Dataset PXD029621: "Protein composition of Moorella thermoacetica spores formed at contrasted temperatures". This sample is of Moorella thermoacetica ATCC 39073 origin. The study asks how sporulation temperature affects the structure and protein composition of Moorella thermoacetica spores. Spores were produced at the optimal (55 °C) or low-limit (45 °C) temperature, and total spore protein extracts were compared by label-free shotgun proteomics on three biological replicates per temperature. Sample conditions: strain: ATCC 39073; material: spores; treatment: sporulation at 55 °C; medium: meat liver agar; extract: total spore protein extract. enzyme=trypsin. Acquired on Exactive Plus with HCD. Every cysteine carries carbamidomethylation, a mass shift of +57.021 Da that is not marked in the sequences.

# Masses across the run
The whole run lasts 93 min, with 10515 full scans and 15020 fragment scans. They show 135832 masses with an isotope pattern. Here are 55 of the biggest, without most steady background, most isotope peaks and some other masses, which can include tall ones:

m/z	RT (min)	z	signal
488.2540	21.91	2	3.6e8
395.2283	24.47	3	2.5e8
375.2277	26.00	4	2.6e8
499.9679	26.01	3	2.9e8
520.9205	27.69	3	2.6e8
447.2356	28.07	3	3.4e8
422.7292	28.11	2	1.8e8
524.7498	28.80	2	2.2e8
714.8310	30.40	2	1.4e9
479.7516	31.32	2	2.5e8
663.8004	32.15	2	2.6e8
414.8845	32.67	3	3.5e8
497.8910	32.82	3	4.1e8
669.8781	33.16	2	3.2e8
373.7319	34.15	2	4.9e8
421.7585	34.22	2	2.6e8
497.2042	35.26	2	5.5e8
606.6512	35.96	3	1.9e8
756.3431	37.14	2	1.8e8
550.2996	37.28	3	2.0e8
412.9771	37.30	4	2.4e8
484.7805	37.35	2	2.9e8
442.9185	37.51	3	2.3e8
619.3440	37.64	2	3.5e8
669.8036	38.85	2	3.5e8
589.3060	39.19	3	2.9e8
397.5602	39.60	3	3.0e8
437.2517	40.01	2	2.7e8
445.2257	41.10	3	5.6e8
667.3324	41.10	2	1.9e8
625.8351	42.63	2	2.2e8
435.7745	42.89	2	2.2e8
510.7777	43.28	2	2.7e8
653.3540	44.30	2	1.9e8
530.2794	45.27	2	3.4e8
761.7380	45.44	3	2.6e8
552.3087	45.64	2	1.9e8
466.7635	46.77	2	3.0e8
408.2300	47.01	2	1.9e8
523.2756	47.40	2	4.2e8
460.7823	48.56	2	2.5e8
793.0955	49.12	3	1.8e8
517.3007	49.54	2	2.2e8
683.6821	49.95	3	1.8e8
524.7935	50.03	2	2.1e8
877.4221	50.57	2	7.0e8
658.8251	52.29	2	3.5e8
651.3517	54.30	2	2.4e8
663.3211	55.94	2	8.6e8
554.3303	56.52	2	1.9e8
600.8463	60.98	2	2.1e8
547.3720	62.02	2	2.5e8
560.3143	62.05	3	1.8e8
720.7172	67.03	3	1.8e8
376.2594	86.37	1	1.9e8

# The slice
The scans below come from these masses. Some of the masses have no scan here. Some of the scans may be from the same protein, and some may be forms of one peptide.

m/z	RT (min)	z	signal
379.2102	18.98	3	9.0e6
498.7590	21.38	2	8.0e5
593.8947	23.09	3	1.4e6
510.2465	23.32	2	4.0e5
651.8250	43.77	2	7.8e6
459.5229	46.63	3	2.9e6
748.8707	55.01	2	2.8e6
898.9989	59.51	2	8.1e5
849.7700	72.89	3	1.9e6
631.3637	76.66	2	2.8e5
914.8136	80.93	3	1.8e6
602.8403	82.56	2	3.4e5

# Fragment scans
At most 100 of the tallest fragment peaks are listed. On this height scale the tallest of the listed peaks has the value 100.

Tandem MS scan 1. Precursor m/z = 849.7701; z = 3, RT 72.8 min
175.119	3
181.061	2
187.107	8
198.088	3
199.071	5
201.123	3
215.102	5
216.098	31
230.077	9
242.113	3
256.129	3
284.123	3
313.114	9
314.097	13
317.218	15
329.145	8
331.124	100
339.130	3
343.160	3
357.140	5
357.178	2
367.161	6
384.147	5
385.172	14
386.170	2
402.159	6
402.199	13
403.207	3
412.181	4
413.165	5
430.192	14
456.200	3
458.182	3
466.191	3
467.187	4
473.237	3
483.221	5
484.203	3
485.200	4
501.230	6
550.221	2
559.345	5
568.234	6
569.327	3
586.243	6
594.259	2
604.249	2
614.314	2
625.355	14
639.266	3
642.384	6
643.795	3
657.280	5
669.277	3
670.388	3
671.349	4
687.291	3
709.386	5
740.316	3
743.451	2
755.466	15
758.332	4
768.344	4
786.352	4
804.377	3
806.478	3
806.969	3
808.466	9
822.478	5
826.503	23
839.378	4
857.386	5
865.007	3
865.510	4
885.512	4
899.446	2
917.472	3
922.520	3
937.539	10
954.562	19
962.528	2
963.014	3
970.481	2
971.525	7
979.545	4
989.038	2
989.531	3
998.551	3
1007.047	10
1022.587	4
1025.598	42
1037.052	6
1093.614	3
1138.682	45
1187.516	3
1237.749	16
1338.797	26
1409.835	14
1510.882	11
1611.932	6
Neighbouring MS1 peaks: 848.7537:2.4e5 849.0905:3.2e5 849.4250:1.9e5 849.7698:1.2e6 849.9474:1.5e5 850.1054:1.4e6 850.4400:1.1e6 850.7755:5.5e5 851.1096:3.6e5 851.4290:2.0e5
Peak identities: -
Call: unassigned

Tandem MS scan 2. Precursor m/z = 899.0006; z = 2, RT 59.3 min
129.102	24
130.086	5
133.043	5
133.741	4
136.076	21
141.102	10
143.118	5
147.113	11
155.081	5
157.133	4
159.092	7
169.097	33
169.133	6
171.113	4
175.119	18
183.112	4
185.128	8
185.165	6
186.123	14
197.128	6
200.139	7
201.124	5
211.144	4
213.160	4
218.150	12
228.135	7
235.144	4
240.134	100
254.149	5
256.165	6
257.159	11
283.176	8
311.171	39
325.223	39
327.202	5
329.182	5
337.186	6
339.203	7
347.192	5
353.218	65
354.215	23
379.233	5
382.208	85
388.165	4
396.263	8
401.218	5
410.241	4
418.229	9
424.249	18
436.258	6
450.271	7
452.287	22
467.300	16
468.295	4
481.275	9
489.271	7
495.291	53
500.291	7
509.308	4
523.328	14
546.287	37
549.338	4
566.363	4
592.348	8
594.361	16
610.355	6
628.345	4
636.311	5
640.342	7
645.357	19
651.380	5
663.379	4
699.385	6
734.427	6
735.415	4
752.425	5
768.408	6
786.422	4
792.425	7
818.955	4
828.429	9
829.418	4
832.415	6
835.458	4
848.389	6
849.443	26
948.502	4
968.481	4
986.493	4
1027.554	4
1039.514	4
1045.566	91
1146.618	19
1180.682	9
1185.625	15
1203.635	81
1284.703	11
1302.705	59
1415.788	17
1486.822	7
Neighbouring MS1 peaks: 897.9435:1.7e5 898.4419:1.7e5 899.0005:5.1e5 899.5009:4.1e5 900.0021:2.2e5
Peak identities: {"y1 +K": 147.113, "y2 +A": 218.150, "y3 +E": 347.192, "y4 +A": 418.229, "y5 +A": 489.271, "y6 +G": 546.287, "y7 +V": 645.357, "y8 +F": 792.425, "y9 +G": 849.443, "y11 +PV": 1045.566, "y12 +T": 1146.618, "y13 +G": 1203.635, "y14 +V": 1302.705, "y15 +I": 1415.788, "y16 +A": 1486.822, "b3 +AAP": 240.134, "b4 +A": 311.171, "b5 +A": 382.208, "b6 +I": 495.291, "b7 +V": 594.361, "b8 +G": 651.380, "b9 +T": 752.425, "y1-18": 129.102, "y1-17": 130.086, "y2-18": 200.139, "y2-17": 201.124, "y3-18": 329.182, "y9-17": 832.415, "y11-18": 1027.554, "y13-18": 1185.625, "y14-18": 1284.703, "y15-18(2+)": 699.385, "y18-18(2+)": 818.955, "a4": 283.176, "a5": 354.215, "a6": 467.300, "a7": 566.363, "int AP-28": 141.102, "int AI-28": 157.133, "int AP": 169.097, "int PV-28": 169.133, "int AI": 185.128, "int IV-28": 185.165, "int PV": 197.128, "int IV": 213.160, "int VGA": 228.135, "int PVG": 254.149, "int AAI": 256.165, "int PAAI": 353.218, "int PVGF": 401.218, "int PAAIV": 452.287, "int PAAIVG": 509.308}
Call: AAPAAIVGTPVGFVGAAEAK
Certainty: 98%
Source protein: Precorrin-8X methylmutase (Moth_1097, Q2RJH8)

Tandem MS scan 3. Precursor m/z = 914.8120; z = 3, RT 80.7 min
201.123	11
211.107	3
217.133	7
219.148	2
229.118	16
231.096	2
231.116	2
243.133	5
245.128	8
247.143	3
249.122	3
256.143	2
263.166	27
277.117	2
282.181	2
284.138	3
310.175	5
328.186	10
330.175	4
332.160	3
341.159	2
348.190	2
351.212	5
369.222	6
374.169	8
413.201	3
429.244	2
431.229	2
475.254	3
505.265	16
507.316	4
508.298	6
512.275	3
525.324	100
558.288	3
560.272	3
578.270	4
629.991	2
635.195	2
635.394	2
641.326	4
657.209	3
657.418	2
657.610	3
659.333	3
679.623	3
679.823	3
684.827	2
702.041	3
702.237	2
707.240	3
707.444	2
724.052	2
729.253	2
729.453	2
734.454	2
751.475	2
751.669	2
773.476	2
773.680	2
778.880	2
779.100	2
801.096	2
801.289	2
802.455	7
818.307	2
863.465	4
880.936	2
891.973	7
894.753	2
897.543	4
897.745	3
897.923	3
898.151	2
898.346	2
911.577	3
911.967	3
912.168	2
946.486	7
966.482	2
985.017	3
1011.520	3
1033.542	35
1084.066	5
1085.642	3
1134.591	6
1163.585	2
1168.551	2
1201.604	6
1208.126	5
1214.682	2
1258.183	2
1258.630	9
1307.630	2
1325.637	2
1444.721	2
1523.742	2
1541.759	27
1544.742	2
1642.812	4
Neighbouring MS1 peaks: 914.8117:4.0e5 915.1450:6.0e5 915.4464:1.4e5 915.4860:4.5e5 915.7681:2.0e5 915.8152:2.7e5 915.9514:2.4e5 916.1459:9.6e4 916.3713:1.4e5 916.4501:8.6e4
Peak identities: {"y4": 525.324, "y4(2+)": 263.166, "y16(2+)": 863.465, "y17(2+) +G": 891.973, "y18(2+) +W": 985.017, "y19(2+) +P": 1033.542, "y20(2+) +T": 1084.066, "y21(2+) +T": 1134.591, "y22(2+) +F": 1208.126, "b2 +EV": 229.118, "b3 +V": 328.186, "b4 +F": 475.254, "y4-18": 507.316, "y4-17": 508.298, "b2-18": 211.107, "b3-18": 310.175, "b5-18": 558.288, "b6-18": 659.333, "a2": 201.123, "int VF-28": 219.148, "int VF": 247.143, "int FT": 249.122, "int PW-28": 256.143, "int APL": 282.181, "int PW": 284.138, "int PWG": 341.159, "int VFT": 348.190, "int PPR": 351.212}
Call: EVVFTTPWGPSAPLTLFTTGDPPRR
Certainty: 90%
Source protein: Purine phosphorylase, family 2 (Moth_1847, Q2RHE2)

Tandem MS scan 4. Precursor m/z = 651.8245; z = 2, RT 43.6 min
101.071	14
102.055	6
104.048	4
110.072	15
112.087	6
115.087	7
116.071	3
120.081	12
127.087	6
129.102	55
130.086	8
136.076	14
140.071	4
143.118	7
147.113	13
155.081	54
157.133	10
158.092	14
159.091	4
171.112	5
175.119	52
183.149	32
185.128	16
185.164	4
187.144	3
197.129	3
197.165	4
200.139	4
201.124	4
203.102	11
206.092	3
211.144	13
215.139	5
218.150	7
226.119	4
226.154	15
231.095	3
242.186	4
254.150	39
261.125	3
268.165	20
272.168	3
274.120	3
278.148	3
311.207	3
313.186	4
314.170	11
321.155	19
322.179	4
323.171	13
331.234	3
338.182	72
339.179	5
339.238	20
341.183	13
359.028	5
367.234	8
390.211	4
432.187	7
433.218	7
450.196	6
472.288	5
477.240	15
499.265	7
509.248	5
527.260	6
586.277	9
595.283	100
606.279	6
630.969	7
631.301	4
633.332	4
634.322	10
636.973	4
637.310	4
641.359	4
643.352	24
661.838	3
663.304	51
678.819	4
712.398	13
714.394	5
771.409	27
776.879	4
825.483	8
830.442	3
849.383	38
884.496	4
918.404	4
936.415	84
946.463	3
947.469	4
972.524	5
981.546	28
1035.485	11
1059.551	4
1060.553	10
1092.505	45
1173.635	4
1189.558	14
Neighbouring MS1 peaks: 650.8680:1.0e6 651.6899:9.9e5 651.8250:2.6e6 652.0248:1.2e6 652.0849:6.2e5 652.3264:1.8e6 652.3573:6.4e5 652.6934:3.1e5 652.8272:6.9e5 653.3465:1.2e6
Peak identities: {"y1 +R": 175.119, "y3 +SQ": 390.211, "y4 +S": 477.240, "y5 +E": 606.279, "y6 +G": 663.304, "y7 +W": 849.383, "y8 +S": 936.415, "y9 +V": 1035.485, "y10 +G": 1092.505, "y11 +P": 1189.558, "y11(2+)": 595.283, "b2 +IP": 211.144, "b3 +G": 268.165, "b4 +V": 367.234, "y1-17": 158.092, "y8-18": 918.404, "y11-18(2+)": 586.277, "a2": 183.149, "a4": 339.238, "int PG-28": 127.087, "int PG": 155.081, "int PGV": 254.150, "int SW": 274.120, "int PGVS": 341.183, "int PGVSW": 527.260, "Q immonium": 101.071, "E immonium": 102.055, "R-17 immonium": 112.087, "W immonium": 159.091}
Call: IPGVSWGESSQR
Certainty: 99%
Source protein: Purine phosphorylase, family 2 (Moth_1847, Q2RHE2)

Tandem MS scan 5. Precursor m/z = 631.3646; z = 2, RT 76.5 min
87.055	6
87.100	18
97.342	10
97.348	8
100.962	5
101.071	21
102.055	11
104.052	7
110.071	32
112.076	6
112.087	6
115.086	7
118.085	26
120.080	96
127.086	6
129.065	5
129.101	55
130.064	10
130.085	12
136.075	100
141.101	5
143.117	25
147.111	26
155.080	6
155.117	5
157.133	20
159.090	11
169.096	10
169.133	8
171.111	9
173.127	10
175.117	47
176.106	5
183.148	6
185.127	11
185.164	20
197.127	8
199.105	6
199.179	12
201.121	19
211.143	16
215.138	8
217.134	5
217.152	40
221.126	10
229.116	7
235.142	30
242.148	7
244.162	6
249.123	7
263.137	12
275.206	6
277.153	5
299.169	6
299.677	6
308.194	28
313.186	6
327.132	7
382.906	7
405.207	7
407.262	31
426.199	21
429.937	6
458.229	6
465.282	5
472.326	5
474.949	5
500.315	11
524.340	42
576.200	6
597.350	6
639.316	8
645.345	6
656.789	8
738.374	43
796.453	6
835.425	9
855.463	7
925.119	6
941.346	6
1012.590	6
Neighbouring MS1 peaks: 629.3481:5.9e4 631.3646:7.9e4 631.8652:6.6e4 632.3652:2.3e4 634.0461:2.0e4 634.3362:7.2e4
Peak identities: {"y1 +V": 118.085, "y2 +V": 217.152, "y5 +PPL": 524.340, "b2 +VY": 263.137, "b3 +Y": 426.199, "b6 +LQA": 738.374, "b7 +P": 835.425, "a2": 235.142, "int PPL": 308.194, "int LQA": 313.186, "int YLQ": 405.207, "int PPLV": 407.262, "Q immonium": 101.071, "Y immonium": 136.075}
Call: VYYLQAPPLVV
Certainty: 85%
Source protein: Radical SAM (Moth_0197, Q2RM07)

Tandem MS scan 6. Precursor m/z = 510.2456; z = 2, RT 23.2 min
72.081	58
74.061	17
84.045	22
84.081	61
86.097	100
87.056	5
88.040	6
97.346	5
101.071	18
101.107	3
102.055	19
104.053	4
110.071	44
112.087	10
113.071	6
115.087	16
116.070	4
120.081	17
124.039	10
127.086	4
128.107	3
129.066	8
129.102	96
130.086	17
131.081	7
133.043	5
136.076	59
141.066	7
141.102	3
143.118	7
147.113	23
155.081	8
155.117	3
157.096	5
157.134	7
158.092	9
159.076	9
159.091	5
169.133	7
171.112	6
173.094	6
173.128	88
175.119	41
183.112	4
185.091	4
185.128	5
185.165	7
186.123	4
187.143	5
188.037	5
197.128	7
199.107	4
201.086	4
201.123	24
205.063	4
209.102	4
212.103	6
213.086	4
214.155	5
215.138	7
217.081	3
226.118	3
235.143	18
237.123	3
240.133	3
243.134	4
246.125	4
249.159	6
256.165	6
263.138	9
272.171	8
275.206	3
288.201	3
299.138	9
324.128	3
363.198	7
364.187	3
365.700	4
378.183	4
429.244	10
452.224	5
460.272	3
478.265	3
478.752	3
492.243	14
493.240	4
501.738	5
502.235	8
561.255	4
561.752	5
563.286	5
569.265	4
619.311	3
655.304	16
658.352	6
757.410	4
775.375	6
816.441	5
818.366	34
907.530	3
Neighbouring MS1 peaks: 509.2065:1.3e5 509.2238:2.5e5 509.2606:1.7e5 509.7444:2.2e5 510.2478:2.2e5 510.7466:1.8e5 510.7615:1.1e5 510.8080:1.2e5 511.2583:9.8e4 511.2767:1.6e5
Peak identities: {"y1 +R": 175.119, "y3 +TS": 363.198, "y4 +E": 492.243, "y5 +Y": 655.304, "y6 +Y": 818.366, "b2 +TV": 201.123, "b3 +Y": 364.187, "y1-17": 158.092, "b2-18": 183.112, "a1": 74.061, "a2": 173.128, "V immonium": 72.081, "E-18 immonium": 84.045, "E immonium": 102.055, "R-17 immonium": 112.087, "Y immonium": 136.076}
Call: TVYYETSR at M+1
Certainty: 98%
Source protein: Radical SAM (Moth_0197, Q2RM07)

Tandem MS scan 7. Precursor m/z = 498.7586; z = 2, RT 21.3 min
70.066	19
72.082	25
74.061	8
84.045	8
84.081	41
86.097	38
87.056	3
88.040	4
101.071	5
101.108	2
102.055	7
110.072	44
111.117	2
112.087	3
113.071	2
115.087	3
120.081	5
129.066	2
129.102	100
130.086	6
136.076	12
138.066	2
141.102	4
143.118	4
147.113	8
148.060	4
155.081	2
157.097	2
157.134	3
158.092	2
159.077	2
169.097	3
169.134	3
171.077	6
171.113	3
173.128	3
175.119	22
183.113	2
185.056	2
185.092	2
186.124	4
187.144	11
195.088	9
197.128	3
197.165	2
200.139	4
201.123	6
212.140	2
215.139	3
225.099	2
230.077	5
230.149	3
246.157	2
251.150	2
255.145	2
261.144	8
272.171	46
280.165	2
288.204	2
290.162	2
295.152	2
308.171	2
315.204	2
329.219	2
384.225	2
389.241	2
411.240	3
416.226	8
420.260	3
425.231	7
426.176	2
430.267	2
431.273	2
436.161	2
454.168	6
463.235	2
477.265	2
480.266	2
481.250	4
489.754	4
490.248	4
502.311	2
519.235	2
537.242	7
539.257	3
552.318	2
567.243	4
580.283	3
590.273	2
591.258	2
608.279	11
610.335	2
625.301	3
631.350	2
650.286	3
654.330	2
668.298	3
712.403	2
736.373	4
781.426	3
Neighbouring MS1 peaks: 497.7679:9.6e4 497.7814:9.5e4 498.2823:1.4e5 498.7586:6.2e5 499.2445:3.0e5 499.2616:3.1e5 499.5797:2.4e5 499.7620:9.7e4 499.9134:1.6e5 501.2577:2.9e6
Peak identities: {"y1 +E": 148.060, "y2 +L": 261.144, "y3 +K": 389.241, "b2 +HG": 195.088, "b3 +L": 308.171, "b5 +ND": 537.242, "b6 +A": 608.279, "b7 +K": 736.373, "b8(2+) +L": 425.231, "b3-18": 290.162, "b5-18": 519.235, "b6-18": 590.273, "b8-18(2+)": 416.226, "a6": 580.283, "p-18(2+)": 489.754, "p-17(2+)": 490.248, "E-18 immonium": 84.045, "K-17 immonium": 84.081, "L/I immonium": 86.097, "N immonium": 87.056, "D immonium": 88.040, "K immonium": 101.108, "E immonium": 102.055, "H immonium": 110.072}
Call: HGLNDAKLE
Certainty: 99%
Source protein: Stage 0 sporulation protein A homolog (Moth_0975, Q2RJU9)

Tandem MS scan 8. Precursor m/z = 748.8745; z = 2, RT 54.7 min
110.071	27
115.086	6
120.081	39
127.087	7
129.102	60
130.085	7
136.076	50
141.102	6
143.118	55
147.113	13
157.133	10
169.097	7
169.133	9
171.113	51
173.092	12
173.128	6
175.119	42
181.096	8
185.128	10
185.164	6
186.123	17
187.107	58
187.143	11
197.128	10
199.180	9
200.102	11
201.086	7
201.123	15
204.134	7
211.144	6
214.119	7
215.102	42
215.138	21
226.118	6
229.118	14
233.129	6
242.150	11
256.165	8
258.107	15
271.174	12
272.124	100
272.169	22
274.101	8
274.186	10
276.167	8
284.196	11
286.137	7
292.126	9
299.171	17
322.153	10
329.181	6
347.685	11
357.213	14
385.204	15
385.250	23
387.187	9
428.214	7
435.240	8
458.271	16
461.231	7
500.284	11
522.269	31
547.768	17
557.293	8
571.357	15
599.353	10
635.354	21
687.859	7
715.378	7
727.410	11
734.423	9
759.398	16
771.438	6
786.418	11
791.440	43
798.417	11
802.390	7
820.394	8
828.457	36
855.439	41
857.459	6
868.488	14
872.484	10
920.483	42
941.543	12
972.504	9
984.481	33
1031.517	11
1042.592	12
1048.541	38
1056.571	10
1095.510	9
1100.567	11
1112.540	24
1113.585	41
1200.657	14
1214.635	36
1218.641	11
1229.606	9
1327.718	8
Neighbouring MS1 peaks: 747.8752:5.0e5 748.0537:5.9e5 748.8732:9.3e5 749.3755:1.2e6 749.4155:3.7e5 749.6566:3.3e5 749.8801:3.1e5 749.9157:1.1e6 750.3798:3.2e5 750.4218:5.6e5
Peak identities: {"y1 +R": 175.119, "y2 +M(+15.99)": 322.153, "y3 +I": 435.240, "y4 +S": 522.269, "y5 +L": 635.354, "y6 +Y": 798.417, "y7 +G": 855.439, "y8 +E": 984.481, "y9 +Q": 1112.540, "b2 +DV": 215.102, "b3 +G": 272.124, "b4 +L": 385.204, "y4-64": 458.271, "y5-64": 571.357, "y6-64": 734.423, "y7-64": 791.440, "y8-64": 920.483, "y9-64": 1048.541, "y9-17": 1095.510, "y9-18(2+)": 547.768, "y11-64": 1218.641, "a2": 187.107, "a4": 357.213, "int GLQ": 299.171, "int GLQE": 428.214, "Y immonium": 136.076}
Call: DVGLQEGYLSIM(+15.99)R
Certainty: 99%
Source protein: Purine phosphorylase, family 2 (Moth_1847, Q2RHE2)

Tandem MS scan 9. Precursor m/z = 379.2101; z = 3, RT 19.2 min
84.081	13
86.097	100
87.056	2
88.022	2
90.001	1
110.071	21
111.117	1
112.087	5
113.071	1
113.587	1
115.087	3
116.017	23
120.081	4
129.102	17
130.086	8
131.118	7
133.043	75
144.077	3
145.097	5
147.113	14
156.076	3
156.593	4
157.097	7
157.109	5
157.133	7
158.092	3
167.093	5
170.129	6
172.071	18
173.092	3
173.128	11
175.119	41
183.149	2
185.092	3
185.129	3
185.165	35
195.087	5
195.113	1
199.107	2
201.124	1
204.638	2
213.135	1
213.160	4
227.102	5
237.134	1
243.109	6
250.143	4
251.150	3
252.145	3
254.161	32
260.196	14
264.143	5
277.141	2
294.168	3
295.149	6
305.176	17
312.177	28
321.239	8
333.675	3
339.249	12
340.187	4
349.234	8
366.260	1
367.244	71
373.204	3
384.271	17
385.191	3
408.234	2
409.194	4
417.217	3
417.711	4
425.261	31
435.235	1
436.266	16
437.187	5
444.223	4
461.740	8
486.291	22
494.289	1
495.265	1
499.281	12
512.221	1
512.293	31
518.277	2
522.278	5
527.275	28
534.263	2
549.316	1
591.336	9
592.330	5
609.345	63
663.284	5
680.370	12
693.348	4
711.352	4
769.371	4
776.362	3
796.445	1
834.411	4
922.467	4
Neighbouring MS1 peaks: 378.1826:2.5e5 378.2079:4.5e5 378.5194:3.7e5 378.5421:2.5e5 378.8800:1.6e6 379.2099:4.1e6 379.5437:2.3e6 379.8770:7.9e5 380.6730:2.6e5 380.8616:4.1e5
Peak identities: {"y1 +R": 175.119, "y2 +H": 312.177, "y2(2+)": 156.593, "y3 +L": 425.261, "y3(2+)": 213.135, "y4 +S": 512.293, "y5 +P": 609.345, "y5(2+)": 305.176, "y6 +C": 769.371, "y6(2+)": 385.191, "b2 +RP": 254.161, "b3 +I": 367.244, "b4 +C": 527.275, "b4(2+)": 264.143, "b6 +PS": 711.352, "y1-18": 157.109, "y1-17": 158.092, "y2-18": 294.168, "y2-17": 295.149, "y3-17": 408.234, "y4-17": 495.265, "y5-18": 591.336, "b2-17": 237.134, "b3-18": 349.234, "b6-18": 693.348, "a3": 339.249, "a4": 499.281, "p-18(3+)": 373.204, "int PS-28": 157.097, "int SL-28": 173.128, "int PS": 185.092, "int SL": 201.124, "int LH": 251.150, "int PSLH": 435.235, "L/I immonium": 86.097, "H immonium": 110.071, "R-17 immonium": 112.087, "C(cam) immonium": 133.043}
Call: RPICPSLHR
Certainty: 99%
Source protein: Purine phosphorylase, family 2 (Moth_1847, Q2RHE2)

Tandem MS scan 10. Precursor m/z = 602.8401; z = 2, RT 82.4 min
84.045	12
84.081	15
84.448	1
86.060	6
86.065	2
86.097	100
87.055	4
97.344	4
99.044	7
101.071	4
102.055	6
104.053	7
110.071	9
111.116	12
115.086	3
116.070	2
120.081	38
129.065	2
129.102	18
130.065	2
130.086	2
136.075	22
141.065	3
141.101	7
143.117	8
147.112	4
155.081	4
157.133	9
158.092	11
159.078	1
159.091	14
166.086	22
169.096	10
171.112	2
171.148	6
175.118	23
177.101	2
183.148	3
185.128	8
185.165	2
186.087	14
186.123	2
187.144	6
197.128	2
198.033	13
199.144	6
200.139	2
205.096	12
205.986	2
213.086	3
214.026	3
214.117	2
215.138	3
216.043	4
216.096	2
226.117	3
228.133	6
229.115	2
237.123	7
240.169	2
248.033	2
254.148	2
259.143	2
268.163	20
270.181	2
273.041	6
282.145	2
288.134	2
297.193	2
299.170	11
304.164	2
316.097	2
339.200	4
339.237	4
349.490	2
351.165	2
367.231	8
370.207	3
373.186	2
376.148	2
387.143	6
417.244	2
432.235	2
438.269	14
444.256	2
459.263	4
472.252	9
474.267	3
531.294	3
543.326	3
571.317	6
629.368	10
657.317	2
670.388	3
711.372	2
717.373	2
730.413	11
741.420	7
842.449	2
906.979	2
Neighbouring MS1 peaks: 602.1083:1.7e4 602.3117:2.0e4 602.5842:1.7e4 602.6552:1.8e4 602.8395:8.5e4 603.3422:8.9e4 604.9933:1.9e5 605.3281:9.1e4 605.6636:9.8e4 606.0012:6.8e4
Peak identities: -
Call: none found

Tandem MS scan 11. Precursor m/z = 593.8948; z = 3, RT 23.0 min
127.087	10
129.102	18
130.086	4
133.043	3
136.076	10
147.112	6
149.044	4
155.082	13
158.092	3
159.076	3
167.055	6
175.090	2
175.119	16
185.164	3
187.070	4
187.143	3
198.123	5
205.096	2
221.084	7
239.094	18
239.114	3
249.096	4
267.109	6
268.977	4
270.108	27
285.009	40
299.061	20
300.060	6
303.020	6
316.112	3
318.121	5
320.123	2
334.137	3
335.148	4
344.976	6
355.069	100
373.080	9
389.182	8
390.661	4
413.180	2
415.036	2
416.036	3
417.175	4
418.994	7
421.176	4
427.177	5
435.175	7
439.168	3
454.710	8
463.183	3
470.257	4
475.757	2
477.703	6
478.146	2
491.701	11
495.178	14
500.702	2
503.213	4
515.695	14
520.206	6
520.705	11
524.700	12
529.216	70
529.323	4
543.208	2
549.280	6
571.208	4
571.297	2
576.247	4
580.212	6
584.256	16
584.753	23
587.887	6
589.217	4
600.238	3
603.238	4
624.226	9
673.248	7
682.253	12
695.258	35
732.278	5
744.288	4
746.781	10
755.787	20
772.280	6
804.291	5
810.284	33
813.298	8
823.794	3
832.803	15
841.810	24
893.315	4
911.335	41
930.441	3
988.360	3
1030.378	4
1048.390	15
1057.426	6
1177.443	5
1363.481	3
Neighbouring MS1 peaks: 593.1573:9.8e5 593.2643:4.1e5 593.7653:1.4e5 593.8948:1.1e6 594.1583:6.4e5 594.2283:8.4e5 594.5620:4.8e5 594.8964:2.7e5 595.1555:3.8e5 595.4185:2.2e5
Peak identities: -
Call: not identified

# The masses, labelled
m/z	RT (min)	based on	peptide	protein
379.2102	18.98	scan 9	RPICPSLHR	Purine phosphorylase, family 2 (Q2RHE2)
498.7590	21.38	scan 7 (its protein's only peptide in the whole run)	HGLNDAKLE	Stage 0 sporulation protein A homolog (Q2RJU9) (rests on one peptide)
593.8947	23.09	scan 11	unlabelled	-
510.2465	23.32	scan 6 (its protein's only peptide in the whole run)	TVYYETSR at M+1	Radical SAM (Q2RM07) (rests on one peptide)
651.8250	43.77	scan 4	IPGVSWGESSQR	Purine phosphorylase, family 2 (Q2RHE2)
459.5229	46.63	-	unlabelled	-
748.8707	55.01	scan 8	DVGLQEGYLSIM(+15.99)R	Purine phosphorylase, family 2 (Q2RHE2)
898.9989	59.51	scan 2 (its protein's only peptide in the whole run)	AAPAAIVGTPVGFVGAAEAK	Precorrin-8X methylmutase (Q2RJH8) (rests on one peptide)
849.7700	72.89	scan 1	unlabelled	-
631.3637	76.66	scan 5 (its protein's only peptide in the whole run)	VYYLQAPPLVV	Radical SAM (Q2RM07) (rests on one peptide)
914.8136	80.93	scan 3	EVVFTTPWGPSAPLTLFTTGDPPRR	Purine phosphorylase, family 2 (Q2RHE2)
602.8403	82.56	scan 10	unlabelled	-

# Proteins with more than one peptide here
- Scans 3, 4, 8 and 9: 4 peptides of Purine phosphorylase, family 2 (Moth_1847, Q2RHE2). These scans cover residues 38-62, 72-83 and 128-149 of its 283 residues.
- Scans 5 and 6: 2 peptides of Radical SAM (Moth_0197, Q2RM07). These scans cover residues 210-217 and 646-656 of its 656 residues.